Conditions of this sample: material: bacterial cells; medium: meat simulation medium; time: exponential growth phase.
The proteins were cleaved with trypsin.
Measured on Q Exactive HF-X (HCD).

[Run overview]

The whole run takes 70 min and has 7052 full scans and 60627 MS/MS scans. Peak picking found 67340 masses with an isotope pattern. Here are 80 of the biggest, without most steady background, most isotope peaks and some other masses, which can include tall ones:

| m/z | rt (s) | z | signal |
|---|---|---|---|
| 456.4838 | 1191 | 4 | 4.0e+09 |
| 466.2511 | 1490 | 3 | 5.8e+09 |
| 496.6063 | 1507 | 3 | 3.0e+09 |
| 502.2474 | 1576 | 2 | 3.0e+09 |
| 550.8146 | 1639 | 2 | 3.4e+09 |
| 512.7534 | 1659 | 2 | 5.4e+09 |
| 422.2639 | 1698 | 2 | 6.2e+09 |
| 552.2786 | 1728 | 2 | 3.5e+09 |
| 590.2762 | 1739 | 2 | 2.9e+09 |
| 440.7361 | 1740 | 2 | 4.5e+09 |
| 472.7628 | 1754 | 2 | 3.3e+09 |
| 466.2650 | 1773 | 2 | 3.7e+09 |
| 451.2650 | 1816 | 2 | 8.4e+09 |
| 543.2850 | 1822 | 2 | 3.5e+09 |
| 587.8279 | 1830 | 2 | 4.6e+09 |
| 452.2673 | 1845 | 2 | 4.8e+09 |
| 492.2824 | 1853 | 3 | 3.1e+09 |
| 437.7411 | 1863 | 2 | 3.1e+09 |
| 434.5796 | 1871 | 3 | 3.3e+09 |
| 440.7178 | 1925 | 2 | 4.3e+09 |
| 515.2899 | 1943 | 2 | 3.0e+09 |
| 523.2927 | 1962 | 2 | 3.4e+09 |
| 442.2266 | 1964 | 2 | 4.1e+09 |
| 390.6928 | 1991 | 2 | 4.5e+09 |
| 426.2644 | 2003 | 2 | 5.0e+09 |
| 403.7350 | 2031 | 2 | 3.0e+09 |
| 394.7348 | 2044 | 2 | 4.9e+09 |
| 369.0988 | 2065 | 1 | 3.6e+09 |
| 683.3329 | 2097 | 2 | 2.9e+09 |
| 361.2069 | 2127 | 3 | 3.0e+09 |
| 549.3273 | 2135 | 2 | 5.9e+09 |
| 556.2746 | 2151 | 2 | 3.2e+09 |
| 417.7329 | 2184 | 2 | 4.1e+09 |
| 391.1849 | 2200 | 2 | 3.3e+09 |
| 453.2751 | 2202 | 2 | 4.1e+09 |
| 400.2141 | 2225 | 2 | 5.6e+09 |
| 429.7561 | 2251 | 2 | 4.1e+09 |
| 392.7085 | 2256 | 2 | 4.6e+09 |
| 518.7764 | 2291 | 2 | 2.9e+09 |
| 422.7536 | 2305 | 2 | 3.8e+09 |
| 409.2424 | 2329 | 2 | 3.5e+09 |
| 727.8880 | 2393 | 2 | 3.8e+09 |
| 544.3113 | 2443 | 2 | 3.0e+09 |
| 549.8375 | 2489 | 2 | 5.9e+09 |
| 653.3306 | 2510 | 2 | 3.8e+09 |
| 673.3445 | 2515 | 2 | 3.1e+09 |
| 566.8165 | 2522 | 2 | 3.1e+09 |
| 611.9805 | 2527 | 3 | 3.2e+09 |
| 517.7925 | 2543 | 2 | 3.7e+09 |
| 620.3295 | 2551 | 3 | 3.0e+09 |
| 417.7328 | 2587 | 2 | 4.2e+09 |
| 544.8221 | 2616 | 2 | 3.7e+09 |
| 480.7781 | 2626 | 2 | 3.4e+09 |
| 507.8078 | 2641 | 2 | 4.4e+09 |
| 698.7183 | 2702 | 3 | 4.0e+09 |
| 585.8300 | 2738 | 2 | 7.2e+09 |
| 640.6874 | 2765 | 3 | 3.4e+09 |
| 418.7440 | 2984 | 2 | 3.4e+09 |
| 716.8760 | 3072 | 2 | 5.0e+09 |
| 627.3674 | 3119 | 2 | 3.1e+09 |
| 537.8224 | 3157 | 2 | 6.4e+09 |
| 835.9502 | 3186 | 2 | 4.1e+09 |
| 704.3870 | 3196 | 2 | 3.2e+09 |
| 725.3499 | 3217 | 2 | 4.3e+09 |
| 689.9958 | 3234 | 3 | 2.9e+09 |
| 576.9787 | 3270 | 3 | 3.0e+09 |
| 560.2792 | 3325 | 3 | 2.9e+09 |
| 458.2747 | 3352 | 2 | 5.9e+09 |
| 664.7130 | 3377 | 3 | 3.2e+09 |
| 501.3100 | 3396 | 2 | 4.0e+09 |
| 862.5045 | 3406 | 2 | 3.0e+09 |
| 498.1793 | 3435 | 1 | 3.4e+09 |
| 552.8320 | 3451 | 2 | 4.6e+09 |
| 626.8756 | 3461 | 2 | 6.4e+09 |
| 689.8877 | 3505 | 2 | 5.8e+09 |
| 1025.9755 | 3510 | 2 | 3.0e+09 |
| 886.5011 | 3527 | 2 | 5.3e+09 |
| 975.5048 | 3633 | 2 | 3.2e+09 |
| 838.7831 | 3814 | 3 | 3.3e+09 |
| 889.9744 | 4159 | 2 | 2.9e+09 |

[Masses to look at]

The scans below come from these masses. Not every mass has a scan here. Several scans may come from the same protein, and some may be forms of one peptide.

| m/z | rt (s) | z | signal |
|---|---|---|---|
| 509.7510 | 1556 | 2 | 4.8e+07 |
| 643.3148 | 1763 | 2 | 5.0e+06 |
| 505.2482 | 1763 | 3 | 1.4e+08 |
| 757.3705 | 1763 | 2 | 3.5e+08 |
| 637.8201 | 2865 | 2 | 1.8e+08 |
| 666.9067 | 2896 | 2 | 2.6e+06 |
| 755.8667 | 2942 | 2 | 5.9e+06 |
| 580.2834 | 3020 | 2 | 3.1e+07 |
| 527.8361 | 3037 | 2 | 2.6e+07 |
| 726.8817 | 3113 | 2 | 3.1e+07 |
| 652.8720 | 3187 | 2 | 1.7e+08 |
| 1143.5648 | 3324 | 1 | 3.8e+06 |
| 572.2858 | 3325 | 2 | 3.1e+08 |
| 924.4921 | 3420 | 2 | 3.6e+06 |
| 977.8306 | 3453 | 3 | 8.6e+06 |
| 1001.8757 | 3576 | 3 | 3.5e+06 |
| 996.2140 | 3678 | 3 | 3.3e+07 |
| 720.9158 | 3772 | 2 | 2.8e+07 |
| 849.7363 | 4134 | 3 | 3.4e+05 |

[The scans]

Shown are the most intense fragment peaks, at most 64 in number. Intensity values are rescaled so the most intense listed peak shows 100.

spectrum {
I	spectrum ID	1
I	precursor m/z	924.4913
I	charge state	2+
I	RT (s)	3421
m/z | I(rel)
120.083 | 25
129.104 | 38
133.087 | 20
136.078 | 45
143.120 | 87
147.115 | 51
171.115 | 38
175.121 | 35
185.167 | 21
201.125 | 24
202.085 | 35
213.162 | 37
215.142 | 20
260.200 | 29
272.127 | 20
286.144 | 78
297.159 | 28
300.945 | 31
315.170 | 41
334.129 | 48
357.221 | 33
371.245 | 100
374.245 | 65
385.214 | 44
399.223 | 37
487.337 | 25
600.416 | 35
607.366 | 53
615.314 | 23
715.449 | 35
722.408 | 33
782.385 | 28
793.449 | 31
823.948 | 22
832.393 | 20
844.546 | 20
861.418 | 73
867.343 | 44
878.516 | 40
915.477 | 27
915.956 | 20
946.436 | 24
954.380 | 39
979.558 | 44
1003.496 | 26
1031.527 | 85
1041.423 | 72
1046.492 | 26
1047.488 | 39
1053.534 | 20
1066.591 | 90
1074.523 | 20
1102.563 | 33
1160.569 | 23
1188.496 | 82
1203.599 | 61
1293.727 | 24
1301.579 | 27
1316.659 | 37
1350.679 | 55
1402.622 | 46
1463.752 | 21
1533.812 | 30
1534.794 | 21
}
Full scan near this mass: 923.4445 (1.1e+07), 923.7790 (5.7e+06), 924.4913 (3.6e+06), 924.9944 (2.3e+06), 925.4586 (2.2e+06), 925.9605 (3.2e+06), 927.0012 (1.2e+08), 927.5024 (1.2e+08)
Sequences that fit:
  VDAVIFTAGIGENDAVTR - 90%
From: Acetate kinase (ackA, A0AB35G0G8)
Matched peaks:
m/z 1031.527: y10
m/z 286.144: b3
m/z 861.418: y8
m/z 1350.679: y13
m/z 385.214: b4
m/z 175.121: y1
m/z 1102.563: y11
m/z 357.221: a4
m/z 915.477: p-H2O^2
m/z 120.083: imm F
m/z 1463.752: y14

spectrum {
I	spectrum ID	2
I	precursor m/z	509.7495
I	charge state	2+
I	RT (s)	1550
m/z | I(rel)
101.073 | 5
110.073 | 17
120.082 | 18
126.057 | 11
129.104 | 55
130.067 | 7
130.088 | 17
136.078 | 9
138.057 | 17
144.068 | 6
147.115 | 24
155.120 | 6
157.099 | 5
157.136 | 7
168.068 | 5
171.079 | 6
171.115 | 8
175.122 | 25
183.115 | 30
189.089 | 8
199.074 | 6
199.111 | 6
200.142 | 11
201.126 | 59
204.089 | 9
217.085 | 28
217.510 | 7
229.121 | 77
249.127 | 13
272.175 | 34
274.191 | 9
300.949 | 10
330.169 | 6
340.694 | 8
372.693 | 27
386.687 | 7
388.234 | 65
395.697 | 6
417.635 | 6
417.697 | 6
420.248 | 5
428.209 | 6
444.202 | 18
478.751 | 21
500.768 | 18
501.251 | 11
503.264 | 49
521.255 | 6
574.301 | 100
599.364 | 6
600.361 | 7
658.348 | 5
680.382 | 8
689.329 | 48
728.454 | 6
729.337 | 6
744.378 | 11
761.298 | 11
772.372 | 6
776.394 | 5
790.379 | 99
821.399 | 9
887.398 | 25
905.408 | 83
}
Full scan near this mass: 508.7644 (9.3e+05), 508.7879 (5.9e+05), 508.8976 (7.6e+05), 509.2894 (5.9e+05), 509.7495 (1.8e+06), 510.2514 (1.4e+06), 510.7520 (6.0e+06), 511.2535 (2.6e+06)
Sequences that fit:
  IDTDAN[Deamidated]NVR - 95%
From: Acetate kinase (ackA, A0AB35G0G8)
Matched peaks:
m/z 574.301: y5
m/z 790.379: y7
m/z 905.408: y8
m/z 229.121: b2
m/z 388.234: y3
m/z 201.126: a2
m/z 503.264: y4
m/z 689.329: y6
m/z 217.085: internal-DT
m/z 887.398: y8-H2O
m/z 175.122: y1
m/z 444.202: y8-H2O^2
m/z 274.191: y2
m/z 189.089: internal-DT-CO
m/z 386.687: y7-H2O^2
m/z 330.169: b3
m/z 772.372: y7-H2O
m/z 395.697: y7^2
m/z 199.074: internal-DT-H2O

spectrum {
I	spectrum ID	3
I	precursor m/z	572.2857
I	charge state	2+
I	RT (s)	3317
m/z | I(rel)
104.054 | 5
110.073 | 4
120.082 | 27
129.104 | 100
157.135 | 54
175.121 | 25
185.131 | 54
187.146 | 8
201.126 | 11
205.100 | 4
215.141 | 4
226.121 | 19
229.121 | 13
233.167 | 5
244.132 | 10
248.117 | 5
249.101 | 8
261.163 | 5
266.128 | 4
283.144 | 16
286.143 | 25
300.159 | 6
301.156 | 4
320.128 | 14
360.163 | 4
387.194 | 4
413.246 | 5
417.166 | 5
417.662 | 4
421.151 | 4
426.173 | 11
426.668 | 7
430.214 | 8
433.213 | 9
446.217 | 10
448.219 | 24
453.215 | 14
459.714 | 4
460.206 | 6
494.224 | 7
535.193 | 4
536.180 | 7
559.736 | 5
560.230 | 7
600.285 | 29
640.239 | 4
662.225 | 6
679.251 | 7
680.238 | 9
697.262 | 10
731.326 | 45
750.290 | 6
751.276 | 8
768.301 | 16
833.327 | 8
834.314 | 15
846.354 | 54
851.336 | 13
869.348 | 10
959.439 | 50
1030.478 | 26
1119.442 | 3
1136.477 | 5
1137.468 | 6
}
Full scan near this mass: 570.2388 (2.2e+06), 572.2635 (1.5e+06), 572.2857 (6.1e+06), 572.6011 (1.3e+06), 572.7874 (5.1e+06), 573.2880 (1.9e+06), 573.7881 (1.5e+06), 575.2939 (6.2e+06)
Sequences that fit:
  LALDMFYDR - 99%
From: Acetate kinase (ackA, A0AB35G0G8)
Matched peaks:
m/z 846.354: y6
m/z 185.131: b2
m/z 157.135: a2
m/z 959.439: y7
m/z 731.326: y5
m/z 600.285: y4
m/z 120.082: imm F
m/z 1030.478: y8
m/z 175.121: y1
m/z 453.215: y3
m/z 229.121: internal-LD
m/z 426.173: internal-FYD
m/z 201.126: internal-LD-CO
m/z 300.159: internal-ALD
m/z 104.054: imm M
m/z 413.246: b4
m/z 360.163: internal-LDM

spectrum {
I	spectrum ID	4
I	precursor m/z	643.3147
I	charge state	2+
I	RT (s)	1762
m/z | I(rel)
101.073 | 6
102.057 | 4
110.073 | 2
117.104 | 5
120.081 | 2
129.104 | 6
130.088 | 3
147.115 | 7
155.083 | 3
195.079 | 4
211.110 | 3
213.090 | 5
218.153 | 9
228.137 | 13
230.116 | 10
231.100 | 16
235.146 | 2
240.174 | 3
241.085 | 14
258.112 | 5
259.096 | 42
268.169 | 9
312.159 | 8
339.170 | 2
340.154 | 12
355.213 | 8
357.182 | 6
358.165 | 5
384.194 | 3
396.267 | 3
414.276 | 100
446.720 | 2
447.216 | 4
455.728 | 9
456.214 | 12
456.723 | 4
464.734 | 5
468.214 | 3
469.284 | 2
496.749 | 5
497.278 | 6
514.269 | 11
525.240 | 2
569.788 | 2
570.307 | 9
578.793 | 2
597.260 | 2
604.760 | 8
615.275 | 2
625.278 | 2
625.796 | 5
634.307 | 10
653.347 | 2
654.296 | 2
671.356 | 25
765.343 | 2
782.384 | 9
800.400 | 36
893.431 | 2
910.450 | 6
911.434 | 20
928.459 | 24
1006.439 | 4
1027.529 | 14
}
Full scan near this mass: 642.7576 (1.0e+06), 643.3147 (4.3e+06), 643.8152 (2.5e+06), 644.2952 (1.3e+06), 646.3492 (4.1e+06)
Sequences that fit:
  EEVQETNTHAK - 99%
From: Acetate kinase (ackA, A0AB35G0G8)
Matched peaks:
m/z 259.096: b2
m/z 800.400: y7
m/z 671.356: y6
m/z 928.459: y8
m/z 911.434: y8-NH3
m/z 231.100: a2
m/z 1027.529: y9
m/z 241.085: b2-H2O
m/z 228.137: internal-VQ
m/z 340.154: b3-H2O
m/z 514.269: y9^2
m/z 230.116: internal-QE-CO
m/z 634.307: p-H2O^2
m/z 570.307: y5
m/z 455.728: y8-H2O^2
m/z 218.153: y2
m/z 782.384: y7-H2O
m/z 355.213: y3
m/z 147.115: y1
m/z 357.182: internal-EVQ
m/z 101.073: imm Q
m/z 129.104: y1-H2O
m/z 910.450: y8-H2O
m/z 464.734: y8^2
m/z 358.165: b3
m/z 258.112: internal-QE
m/z 102.057: a1
m/z 130.088: y1-NH3
m/z 468.214: b4-H2O
m/z 597.260: b5-H2O
m/z 110.073: imm H
m/z 615.275: b5
m/z 569.788: y10-H2O^2
m/z 578.793: y10^2
m/z 339.170: internal-EVQ-H2O
m/z 653.347: y6-H2O

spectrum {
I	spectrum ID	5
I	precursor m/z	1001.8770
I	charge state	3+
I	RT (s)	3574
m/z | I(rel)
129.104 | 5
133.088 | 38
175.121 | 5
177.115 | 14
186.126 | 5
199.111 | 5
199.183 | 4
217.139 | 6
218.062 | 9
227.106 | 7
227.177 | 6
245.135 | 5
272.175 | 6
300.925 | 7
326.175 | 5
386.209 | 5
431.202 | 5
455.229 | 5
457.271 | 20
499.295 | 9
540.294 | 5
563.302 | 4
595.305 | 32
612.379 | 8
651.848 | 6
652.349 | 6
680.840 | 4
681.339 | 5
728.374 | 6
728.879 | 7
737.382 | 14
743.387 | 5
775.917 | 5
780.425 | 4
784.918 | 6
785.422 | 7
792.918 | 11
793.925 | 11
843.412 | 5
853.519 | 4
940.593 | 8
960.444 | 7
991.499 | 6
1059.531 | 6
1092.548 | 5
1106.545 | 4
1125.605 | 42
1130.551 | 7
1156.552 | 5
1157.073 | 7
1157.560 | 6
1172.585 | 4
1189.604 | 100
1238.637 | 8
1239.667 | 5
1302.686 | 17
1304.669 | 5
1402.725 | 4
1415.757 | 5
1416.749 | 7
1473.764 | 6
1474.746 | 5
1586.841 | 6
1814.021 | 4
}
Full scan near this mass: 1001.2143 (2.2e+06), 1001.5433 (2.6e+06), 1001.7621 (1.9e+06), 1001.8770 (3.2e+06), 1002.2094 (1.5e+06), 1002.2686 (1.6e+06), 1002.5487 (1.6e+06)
Sequences that fit:
  GKEAILTTEDSTVAGLLIPTNEELM[Oxidation]IAR picked at isotope +2 - 90%
From: Acetate kinase (ackA, A0AB35G0G8)
Matched peaks:
m/z 1189.604: y10
m/z 1125.605: y10-CH4SO
m/z 595.305: y10^2
m/z 1302.686: y11
m/z 737.382: b15^2
m/z 793.925: b16^2
m/z 499.295: b5
m/z 612.379: b6
m/z 728.879: b15-NH3^2
m/z 1416.749: b14
m/z 785.422: b16-NH3^2
m/z 652.349: y11^2 13C
m/z 1473.764: b15
m/z 651.848: y11^2
m/z 227.177: internal-IL
m/z 991.499: y8
m/z 1586.841: b16
m/z 784.918: b16-H2O^2
m/z 728.374: b15-H2O^2
m/z 175.121: y1
m/z 186.126: b2
m/z 199.111: internal-PT
m/z 1239.667: b24-H2O^2
m/z 1092.548: y9
m/z 386.209: b4
m/z 245.135: y4-NH3^2
m/z 1172.585: y10-NH3
m/z 563.302: y10-CH4SO^2
m/z 199.183: internal-IL-CO

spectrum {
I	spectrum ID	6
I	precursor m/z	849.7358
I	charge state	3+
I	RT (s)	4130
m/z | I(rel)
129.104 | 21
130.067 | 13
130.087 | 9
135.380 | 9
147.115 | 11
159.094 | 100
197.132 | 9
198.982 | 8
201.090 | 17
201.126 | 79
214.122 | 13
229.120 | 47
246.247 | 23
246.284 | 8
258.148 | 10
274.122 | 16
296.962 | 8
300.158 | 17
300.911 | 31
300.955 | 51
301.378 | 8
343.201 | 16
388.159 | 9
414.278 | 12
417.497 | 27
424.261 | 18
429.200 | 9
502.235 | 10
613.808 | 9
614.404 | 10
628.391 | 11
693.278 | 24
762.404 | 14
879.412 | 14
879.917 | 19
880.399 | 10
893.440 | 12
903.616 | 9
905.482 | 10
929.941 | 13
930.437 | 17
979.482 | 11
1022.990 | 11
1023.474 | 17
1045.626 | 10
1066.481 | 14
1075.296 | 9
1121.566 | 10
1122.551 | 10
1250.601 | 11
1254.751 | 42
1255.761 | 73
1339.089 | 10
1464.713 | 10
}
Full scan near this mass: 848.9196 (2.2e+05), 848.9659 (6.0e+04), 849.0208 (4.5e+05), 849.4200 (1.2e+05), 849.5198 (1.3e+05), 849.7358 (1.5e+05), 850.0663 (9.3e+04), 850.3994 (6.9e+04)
Sequences that fit:
  DIWSWTGYTWDELMAETADKK picked at isotope +1 - 90%
From: Anaerobic ribonucleoside-triphosphate reductase-activating protein (nrdG, A0ABS7V240)
Matched peaks:
m/z 159.094: imm W
m/z 201.126: a2
m/z 229.120: b2
m/z 129.104: y1-H2O
m/z 879.917: y15^2 13C
m/z 930.437: y16^2 13C
m/z 879.412: y15^2
m/z 762.404: y7
m/z 1066.481: y18^2
m/z 929.941: y16^2
m/z 893.440: y8
m/z 1250.601: y11
m/z 1022.990: y17^2
m/z 147.115: y1
m/z 502.235: b4
m/z 130.087: y1-NH3

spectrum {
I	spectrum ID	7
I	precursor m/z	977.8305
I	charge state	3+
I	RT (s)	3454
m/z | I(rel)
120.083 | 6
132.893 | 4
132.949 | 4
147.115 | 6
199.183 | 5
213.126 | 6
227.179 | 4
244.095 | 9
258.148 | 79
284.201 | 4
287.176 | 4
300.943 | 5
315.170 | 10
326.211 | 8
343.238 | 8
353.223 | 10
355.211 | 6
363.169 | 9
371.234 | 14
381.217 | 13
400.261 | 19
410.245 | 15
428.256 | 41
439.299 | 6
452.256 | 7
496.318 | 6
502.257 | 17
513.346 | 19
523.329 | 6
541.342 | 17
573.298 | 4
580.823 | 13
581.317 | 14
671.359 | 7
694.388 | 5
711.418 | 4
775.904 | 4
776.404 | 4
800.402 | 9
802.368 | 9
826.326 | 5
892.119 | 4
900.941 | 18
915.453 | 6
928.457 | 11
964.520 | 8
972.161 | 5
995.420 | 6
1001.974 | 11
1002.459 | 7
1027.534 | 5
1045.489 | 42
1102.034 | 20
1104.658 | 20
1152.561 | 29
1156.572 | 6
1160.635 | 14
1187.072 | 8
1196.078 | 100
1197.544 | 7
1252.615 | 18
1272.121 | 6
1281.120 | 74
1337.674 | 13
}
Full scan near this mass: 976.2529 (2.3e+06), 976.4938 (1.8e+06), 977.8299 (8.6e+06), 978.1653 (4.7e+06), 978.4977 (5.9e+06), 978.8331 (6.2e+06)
Compared with scan 4, the neutral mass is about 1645.85 Da heavier. Shared peaks include that scan's y1, y3, y6, y7, y8 and y9.
Sequences that fit:
  SGLLGISTISSDMRDLEEVQETNTHAK - 99%
From: Acetate kinase (ackA, A0AB35G0G8)
Matched peaks:
m/z 1196.078: y21^2
m/z 258.148: b3
m/z 1281.120: y23^2
m/z 1045.489: y18^2
m/z 428.256: b5
m/z 1152.561: y20^2
m/z 1102.034: y19^2
m/z 513.346: a6
m/z 400.261: a5
m/z 900.941: y15^2
m/z 1252.615: y22^2
m/z 541.342: b6
m/z 410.245: b5-H2O
m/z 371.234: b4
m/z 1337.674: y24^2
m/z 1001.974: y17^2
m/z 928.457: y8
m/z 353.223: b4-H2O
m/z 800.402: y7
m/z 1187.072: y21-H2O^2
m/z 343.238: a4
m/z 671.359: y6
m/z 523.329: b6-H2O
m/z 355.211: y3
m/z 1272.121: y23-H2O^2
m/z 1156.572: y10
m/z 147.115: y1
m/z 199.183: internal-LL-CO
m/z 1027.534: y9
m/z 972.161: p-NH3^3
m/z 284.201: internal-GLL
m/z 711.418: b8-H2O
m/z 892.119: y24^3
m/z 227.179: internal-LL

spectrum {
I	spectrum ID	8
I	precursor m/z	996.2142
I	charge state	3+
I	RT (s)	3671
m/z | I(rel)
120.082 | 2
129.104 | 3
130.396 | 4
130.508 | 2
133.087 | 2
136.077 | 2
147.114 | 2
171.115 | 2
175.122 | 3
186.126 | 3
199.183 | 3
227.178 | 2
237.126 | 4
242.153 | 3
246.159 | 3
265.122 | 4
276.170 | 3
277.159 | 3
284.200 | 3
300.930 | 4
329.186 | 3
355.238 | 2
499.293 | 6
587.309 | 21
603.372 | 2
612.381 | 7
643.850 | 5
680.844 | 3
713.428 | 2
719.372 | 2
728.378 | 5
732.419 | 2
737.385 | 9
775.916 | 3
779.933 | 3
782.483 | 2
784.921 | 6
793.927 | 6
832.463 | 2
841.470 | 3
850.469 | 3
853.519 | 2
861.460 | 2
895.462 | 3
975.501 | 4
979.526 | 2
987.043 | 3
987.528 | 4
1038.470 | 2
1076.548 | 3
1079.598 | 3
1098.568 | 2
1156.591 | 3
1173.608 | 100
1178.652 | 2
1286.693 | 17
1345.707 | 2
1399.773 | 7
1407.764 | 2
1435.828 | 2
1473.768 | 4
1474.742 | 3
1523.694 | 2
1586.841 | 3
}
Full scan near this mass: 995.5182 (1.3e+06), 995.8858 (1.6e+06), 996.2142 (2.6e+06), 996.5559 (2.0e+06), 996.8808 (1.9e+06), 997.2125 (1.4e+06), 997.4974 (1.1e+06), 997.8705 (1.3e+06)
Sequences that fit:
  GKEAILTTEDSTVAGLLIPTNEELMIAR picked at isotope +1 - 99%
From: Acetate kinase (ackA, A0AB35G0G8)
Matched peaks:
m/z 1173.608: y10
m/z 587.309: y10^2
m/z 1286.693: y11
m/z 737.385: b15^2
m/z 1399.773: y12
m/z 612.381: b6
m/z 793.927: b16^2
m/z 499.293: b5
m/z 784.921: b16-H2O^2
m/z 728.378: b15-H2O^2
m/z 643.850: y11^2
m/z 1473.768: b15
m/z 975.501: y8
m/z 242.153: internal-AGL
m/z 175.122: y1
m/z 841.470: b17-H2O^2
m/z 1586.841: b16
m/z 246.159: y2
m/z 284.200: internal-GLL
m/z 199.183: internal-IL-CO
m/z 1076.548: y9
m/z 186.126: b2
m/z 850.469: b17^2
m/z 1156.591: y10-NH3
m/z 329.186: internal-KEA
m/z 227.178: internal-IL
m/z 713.428: b7
m/z 603.372: y5
m/z 171.115: internal-VA
m/z 1345.707: b13
m/z 355.238: internal-AGLL
m/z 861.460: y7
m/z 732.419: y6

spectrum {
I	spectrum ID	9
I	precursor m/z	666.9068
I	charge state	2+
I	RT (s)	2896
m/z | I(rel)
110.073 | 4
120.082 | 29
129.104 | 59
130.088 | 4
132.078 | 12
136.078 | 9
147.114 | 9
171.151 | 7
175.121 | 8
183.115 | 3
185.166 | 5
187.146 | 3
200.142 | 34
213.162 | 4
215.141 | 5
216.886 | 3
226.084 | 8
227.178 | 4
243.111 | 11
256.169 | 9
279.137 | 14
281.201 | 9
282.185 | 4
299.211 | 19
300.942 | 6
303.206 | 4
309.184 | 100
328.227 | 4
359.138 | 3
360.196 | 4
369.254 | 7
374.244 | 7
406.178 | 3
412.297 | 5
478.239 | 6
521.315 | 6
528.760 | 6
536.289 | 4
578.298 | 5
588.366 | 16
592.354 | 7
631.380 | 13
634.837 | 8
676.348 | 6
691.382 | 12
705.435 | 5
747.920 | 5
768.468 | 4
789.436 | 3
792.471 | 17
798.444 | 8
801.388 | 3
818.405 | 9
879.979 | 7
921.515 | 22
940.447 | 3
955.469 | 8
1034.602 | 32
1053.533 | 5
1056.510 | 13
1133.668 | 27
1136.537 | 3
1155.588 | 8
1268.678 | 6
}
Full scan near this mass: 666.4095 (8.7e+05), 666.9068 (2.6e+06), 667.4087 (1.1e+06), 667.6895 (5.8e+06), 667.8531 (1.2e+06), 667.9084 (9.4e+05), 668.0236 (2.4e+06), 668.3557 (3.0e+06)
Sequences that fit:
  AKVLESLAFAGVK - 99%
From: Acetate kinase (ackA, A0AB35G0G8)
Matched peaks:
m/z 129.104: y1-H2O
m/z 200.142: b2
m/z 1034.602: y10
m/z 120.082: imm F
m/z 1133.668: y11
m/z 921.515: y9
m/z 299.211: b3
m/z 792.471: y8
m/z 631.380: y12^2
m/z 281.201: b3-H2O
m/z 147.114: y1
m/z 592.354: y6
m/z 374.244: y4
m/z 521.315: y5
m/z 705.435: y7
m/z 412.297: b4
m/z 303.206: y3
m/z 282.185: b3-NH3
m/z 130.088: y1-NH3
m/z 183.115: b2-NH3
Likely also present: NQYTIIIVTHNMQQAAR/3 at m/z 667.69, with y1 175.121, b2 243.111, b3 406.178, y7 818.405, y8 955.469, y9 1056.510, y10 1155.588

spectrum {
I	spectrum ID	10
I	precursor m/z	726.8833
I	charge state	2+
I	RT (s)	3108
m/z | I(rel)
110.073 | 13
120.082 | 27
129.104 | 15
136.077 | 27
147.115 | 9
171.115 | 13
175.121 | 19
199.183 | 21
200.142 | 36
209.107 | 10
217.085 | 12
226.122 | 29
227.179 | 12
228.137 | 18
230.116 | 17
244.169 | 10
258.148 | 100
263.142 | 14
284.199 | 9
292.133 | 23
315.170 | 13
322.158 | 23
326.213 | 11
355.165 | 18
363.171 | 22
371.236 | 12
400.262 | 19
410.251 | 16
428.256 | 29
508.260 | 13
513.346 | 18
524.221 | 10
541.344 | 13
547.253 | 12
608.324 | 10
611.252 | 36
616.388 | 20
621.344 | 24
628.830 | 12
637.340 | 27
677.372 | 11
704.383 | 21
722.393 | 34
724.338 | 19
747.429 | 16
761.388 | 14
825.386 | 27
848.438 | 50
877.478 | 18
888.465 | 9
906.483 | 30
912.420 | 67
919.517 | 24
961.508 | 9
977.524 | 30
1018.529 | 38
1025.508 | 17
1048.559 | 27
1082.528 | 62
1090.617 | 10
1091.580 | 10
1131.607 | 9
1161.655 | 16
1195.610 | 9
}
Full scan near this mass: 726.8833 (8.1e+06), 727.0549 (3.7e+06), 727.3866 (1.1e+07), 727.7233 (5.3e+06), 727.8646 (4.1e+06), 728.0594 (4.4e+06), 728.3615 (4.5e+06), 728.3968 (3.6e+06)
Sequences that fit:
  SGLLGLSTISSDM[Oxidation]R - 50%
  SGLLGISTISSDM[Oxidation]R - 50%
From: Acetate kinase (ackA, A0AB35G0G8)
Matched peaks, assuming the first:
m/z 258.148: b3
m/z 912.420: y8
m/z 1082.528: y10
m/z 1018.529: y10-CH4SO
m/z 611.252: y5
m/z 428.256: b5
m/z 825.386: y7
m/z 322.158: y2
m/z 175.121: y1
m/z 724.338: y6
m/z 400.262: a5
m/z 513.346: a6
m/z 1025.508: y9
m/z 761.388: y7-CH4SO
m/z 541.344: b6
m/z 547.253: y5-CH4SO
m/z 371.236: b4
m/z 524.221: y4
m/z 1195.610: y11
m/z 961.508: y9-CH4SO
m/z 1131.607: b12
m/z 284.199: internal-GLL

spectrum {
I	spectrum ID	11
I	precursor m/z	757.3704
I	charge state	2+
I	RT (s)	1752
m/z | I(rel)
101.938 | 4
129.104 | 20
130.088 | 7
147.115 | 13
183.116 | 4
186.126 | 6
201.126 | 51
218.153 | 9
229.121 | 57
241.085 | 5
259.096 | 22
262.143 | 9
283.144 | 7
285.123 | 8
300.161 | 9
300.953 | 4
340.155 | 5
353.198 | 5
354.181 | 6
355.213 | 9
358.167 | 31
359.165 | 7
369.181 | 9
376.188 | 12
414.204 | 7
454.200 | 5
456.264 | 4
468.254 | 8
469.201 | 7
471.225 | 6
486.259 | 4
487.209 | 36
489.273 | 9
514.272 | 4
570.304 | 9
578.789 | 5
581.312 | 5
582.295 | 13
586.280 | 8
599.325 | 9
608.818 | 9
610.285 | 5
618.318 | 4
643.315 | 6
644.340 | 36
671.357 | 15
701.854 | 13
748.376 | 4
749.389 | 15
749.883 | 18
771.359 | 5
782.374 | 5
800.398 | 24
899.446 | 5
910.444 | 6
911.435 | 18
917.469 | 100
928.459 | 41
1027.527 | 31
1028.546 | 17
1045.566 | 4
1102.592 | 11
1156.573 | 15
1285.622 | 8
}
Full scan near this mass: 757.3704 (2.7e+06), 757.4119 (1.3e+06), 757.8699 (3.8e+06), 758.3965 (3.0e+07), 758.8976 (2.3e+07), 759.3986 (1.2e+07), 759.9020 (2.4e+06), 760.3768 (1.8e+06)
Against scan 4, this peptide measures about 228.11 Da heavier. The two peak together, so the shorter may have broken off the longer in the ion source. Shared peaks include that scan's y3, y5, y6, y7, y8, y9, y9^2 and y10^2. Shifted by that mass: that scan's b2 to 487.209 (b4 here), b3 to 586.280 (b5 here).
Sequences that fit:
  DLEEVQETNTHAK - 99%
From: Acetate kinase (ackA, A0AB35G0G8)
Matched peaks:
m/z 229.121: b2
m/z 201.126: a2
m/z 928.459: y8
m/z 487.209: b4
m/z 1027.527: y9
m/z 358.167: b3
m/z 800.398: y7
m/z 259.096: internal-EE
m/z 129.104: y1-H2O
m/z 911.435: y8-NH3
m/z 671.357: y6
m/z 1156.573: y10
m/z 147.115: y1
m/z 218.153: y2
m/z 570.304: y5
m/z 355.213: y3
m/z 586.280: b5
m/z 1285.622: y11
m/z 469.201: b4-H2O
m/z 130.088: y1-NH3
m/z 643.315: y11^2
m/z 910.444: y8-H2O
m/z 578.789: y10^2
m/z 340.155: b3-H2O
m/z 241.085: internal-EE-H2O
m/z 456.264: y4
m/z 514.272: y9^2

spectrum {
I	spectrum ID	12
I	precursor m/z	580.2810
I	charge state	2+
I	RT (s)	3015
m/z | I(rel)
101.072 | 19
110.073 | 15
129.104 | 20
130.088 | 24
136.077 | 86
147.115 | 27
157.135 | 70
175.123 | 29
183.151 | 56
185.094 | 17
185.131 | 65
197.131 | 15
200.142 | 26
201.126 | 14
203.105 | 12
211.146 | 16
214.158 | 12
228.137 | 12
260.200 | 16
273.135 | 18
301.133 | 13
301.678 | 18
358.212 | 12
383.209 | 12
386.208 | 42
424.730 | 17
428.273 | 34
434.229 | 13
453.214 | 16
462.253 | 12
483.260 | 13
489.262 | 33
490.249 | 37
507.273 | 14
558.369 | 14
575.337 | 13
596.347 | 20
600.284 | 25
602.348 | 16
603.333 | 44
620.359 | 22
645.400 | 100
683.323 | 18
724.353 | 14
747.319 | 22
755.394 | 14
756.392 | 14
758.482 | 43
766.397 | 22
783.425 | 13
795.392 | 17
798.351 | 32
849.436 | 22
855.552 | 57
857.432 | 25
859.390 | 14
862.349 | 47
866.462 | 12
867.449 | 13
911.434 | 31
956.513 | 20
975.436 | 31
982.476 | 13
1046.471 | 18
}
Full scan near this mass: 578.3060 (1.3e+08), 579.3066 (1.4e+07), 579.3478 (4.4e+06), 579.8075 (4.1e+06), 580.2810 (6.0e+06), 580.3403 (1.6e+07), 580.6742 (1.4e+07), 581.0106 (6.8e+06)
Compared with scan 3, the neutral mass is about 15.99 Da heavier. Shared peaks include scan 3's b2, y1, y3 and y4. Moved by the same mass: scan 3's y5 to 747.319, y6 to 862.349, y7 to 975.436, y8 to 1046.471.
Sequences that fit:
  LALDM[Oxidation]FYDR - 90%
From: Acetate kinase (ackA, A0AB35G0G8)
Matched peaks:
m/z 136.077: imm Y
m/z 157.135: a2
m/z 185.131: b2
m/z 862.349: y6
m/z 798.351: y6-CH4SO
m/z 911.434: y7-CH4SO
m/z 975.436: y7
m/z 175.123: y1
m/z 600.284: y4
m/z 747.319: y5
m/z 1046.471: y8
m/z 683.323: y5-CH4SO
m/z 453.214: y3
m/z 982.476: y8-CH4SO

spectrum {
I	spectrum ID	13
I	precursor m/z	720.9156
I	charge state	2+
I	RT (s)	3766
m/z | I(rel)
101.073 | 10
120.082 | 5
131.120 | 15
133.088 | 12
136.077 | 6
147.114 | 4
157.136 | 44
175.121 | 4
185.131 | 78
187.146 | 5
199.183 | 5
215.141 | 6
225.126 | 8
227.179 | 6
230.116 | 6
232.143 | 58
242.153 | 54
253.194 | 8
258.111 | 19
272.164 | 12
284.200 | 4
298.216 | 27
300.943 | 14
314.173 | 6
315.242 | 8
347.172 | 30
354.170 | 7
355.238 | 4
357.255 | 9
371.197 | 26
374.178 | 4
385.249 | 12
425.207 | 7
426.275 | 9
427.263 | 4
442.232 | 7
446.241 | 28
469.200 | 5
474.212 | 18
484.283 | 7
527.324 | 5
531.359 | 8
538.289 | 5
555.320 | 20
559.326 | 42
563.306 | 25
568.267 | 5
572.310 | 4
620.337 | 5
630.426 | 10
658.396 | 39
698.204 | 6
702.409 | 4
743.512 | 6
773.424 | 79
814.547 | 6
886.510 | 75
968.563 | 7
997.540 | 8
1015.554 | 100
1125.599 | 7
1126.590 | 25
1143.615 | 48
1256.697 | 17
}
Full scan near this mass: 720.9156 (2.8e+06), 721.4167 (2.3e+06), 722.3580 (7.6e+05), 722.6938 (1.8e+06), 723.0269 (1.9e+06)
Sequences that fit:
  ALLQEIDVLVDGR - 99%
From: Anaerobic ribonucleoside-triphosphate reductase-activating protein (nrdG, A0ABS7V240)
Matched peaks:
m/z 1015.554: y9
m/z 773.424: y7
m/z 185.131: b2
m/z 886.510: y8
m/z 232.143: y2
m/z 242.153: internal-LQ
m/z 1143.615: y10
m/z 157.136: a2
m/z 559.326: y5
m/z 658.396: y6
m/z 347.172: y3
m/z 446.241: y4
m/z 298.216: b3
m/z 371.197: internal-LQE
m/z 563.306: y10-H2O^2
m/z 1126.590: y10-NH3
m/z 555.320: b5
m/z 258.111: internal-QE
m/z 1256.697: y11
m/z 101.073: imm Q
m/z 426.275: b4
m/z 997.540: y9-H2O
m/z 1125.599: y10-H2O
m/z 484.283: internal-LLQE
m/z 227.179: internal-LL
m/z 230.116: internal-QE-CO
m/z 620.337: y11-NH3^2
m/z 538.289: b5-NH3
m/z 527.324: a5
m/z 199.183: internal-LL-CO
m/z 175.121: y1
m/z 572.310: y10^2
m/z 355.238: internal-LLQ
m/z 427.263: internal-DVLV

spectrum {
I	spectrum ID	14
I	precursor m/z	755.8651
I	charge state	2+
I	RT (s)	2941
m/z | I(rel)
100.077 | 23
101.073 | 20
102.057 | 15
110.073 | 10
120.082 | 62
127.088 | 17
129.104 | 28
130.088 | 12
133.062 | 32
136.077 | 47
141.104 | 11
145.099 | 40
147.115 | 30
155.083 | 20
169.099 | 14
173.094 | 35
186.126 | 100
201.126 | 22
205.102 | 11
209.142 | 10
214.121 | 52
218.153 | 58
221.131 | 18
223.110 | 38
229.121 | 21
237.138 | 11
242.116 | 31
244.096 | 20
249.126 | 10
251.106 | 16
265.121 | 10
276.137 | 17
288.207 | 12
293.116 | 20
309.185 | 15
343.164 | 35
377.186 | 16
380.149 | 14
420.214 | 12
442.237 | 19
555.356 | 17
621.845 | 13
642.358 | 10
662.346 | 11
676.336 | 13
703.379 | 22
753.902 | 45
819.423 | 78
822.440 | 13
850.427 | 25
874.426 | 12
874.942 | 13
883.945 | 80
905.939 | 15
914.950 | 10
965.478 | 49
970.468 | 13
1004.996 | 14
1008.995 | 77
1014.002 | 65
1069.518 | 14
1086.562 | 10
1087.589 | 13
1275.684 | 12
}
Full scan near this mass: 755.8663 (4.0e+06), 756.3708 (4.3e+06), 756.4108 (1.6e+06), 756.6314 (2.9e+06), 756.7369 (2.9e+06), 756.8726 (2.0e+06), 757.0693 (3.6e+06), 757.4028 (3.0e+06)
Sequences that fit:
  KDVVLWTDEYEN - 90%
From: Anaerobic ribonucleoside-triphosphate reductase-activating protein (nrdG, A0ABS7V240)
Matched peaks:
m/z 136.077: imm Y
m/z 133.062: y1
m/z 244.096: y2-H2O
m/z 555.356: b5
m/z 102.057: imm E
m/z 1069.518: b9-NH3
m/z 1086.562: b9

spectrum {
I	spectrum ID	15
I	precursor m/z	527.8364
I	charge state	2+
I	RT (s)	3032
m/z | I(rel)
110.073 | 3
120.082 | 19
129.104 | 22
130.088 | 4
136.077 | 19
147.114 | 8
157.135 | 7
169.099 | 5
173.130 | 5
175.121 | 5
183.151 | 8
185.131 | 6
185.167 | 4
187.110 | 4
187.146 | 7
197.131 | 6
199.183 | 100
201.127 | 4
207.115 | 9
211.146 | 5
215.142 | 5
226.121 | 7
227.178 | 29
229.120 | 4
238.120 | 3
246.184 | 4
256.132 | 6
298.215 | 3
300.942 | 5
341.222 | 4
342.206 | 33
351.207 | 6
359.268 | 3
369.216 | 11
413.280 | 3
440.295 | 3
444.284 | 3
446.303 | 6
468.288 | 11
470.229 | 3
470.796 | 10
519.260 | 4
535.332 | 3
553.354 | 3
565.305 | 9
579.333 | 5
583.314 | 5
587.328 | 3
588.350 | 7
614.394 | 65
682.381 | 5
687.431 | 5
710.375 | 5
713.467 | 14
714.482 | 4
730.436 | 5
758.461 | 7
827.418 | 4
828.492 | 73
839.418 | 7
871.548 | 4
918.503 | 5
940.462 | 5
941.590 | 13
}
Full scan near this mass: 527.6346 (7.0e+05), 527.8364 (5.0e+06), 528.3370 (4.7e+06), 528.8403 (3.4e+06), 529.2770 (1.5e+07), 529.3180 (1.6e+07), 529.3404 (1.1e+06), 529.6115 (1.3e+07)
Sequences that fit:
  IIDVPASLVK - 99%
From: Anaerobic ribonucleoside-triphosphate reductase-activating protein (nrdG, A0ABS7V240)
Matched peaks:
m/z 199.183: a2
m/z 828.492: y8
m/z 614.394: y6
m/z 342.206: b3
m/z 227.178: b2
m/z 129.104: y1-H2O
m/z 713.467: y7
m/z 468.288: internal-PASLV
m/z 369.216: internal-PASL
m/z 147.114: y1
m/z 256.132: internal-PAS
m/z 446.303: y4
m/z 197.131: internal-VP
m/z 169.099: internal-PA
m/z 173.130: internal-SL-CO
m/z 229.120: internal-ID
m/z 130.088: y1-NH3
m/z 246.184: y2
m/z 201.127: internal-SL
m/z 359.268: y3
m/z 238.120: internal-PAS-H2O
Likely also present: LTEMSLGFR/2 at m/z 527.28, with y1 175.121, b2 215.142, y5 579.333, y6 710.375, y7 839.418, y8 940.462

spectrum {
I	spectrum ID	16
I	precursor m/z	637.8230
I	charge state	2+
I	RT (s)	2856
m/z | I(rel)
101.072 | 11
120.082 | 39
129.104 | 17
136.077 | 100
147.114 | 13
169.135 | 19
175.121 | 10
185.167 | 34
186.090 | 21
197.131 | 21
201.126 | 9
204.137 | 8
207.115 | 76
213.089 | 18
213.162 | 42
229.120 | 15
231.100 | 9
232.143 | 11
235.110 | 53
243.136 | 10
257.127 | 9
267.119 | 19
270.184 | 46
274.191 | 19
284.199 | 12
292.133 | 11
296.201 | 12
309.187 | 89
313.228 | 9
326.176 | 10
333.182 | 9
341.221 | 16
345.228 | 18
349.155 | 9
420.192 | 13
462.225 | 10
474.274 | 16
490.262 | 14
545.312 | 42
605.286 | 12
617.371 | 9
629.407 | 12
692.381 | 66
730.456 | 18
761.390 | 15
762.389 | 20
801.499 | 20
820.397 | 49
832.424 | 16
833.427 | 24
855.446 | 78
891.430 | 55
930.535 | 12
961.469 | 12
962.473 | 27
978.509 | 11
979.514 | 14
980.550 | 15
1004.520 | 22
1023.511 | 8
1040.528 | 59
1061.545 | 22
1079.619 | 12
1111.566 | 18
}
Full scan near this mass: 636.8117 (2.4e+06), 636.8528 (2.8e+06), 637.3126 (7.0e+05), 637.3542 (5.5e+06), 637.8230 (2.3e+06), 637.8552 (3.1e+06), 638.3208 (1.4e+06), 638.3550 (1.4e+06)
Sequences that fit:
  YAGQYFAELGR - 99%
From: Acetate kinase (ackA, A0AB35G0G8)
Matched peaks:
m/z 136.077: imm Y
m/z 855.446: y7
m/z 207.115: a2
m/z 692.381: y6
m/z 1040.528: y9
m/z 235.110: b2
m/z 545.312: y5
m/z 120.082: imm F
m/z 1111.566: y10
m/z 345.228: y3
m/z 474.274: y4
m/z 420.192: b4
m/z 292.133: b3
m/z 232.143: y2
m/z 101.072: imm Q
m/z 175.121: y1
m/z 257.127: internal-AGQ
m/z 349.155: internal-GQY
Likely also present: VGIIAGAMVEEGK/2 at m/z 637.35, with y1 147.114, y2 204.137, b3 270.184, y3 333.182, y4 462.225, y8 820.397, y9 891.430, y10 1004.520

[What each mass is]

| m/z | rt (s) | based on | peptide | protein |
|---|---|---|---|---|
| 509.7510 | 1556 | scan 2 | IDTDAN[Deamidated]NVR | ackA |
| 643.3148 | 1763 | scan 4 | EEVQETNTHAK | ackA |
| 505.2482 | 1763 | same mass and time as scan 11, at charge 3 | DLEEVQETNTHAK | ackA |
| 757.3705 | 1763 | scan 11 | DLEEVQETNTHAK | ackA |
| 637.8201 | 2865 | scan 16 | YAGQYFAELGR | ackA |
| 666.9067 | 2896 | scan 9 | AKVLESLAFAGVK | ackA |
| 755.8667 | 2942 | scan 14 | KDVVLWTDEYEN | nrdG |
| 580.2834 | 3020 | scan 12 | LALDM[Oxidation]FYDR | ackA |
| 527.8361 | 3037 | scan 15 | IIDVPASLVK | nrdG |
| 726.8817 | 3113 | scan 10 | SGLLGLSTISSDM[Oxidation]R (I or L uncertain) | ackA |
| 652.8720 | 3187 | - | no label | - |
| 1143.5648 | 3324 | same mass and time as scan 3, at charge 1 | LALDMFYDR | ackA |
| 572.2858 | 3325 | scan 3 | LALDMFYDR | ackA |
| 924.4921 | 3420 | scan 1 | VDAVIFTAGIGENDAVTR | ackA |
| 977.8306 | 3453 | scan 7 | SGLLGISTISSDMRDLEEVQETNTHAK | ackA |
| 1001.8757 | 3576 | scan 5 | GKEAILTTEDSTVAGLLIPTNEELM[Oxidation]IAR picked at isotope +2 | ackA |
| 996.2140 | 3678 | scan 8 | GKEAILTTEDSTVAGLLIPTNEELMIAR picked at isotope +1 | ackA |
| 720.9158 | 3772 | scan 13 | ALLQEIDVLVDGR | nrdG |
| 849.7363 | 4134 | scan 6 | DIWSWTGYTWDELMAETADKK picked at isotope +1 | nrdG |

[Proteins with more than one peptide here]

- Scans 1, 2, 3, 4, 5, 7, 8, 9, 10, 11, 12 and 16: 10 peptides of Acetate kinase (ackA, A0AB35G0G8). These scans cover residues 292-327 and 331-409 of its 415 residues.
- Scans 6, 13, 14 and 15: 4 peptides of Anaerobic ribonucleoside-triphosphate reductase-activating protein (nrdG, A0ABS7V240). These scans cover residues 121-154 and 174-195 of its 195 residues.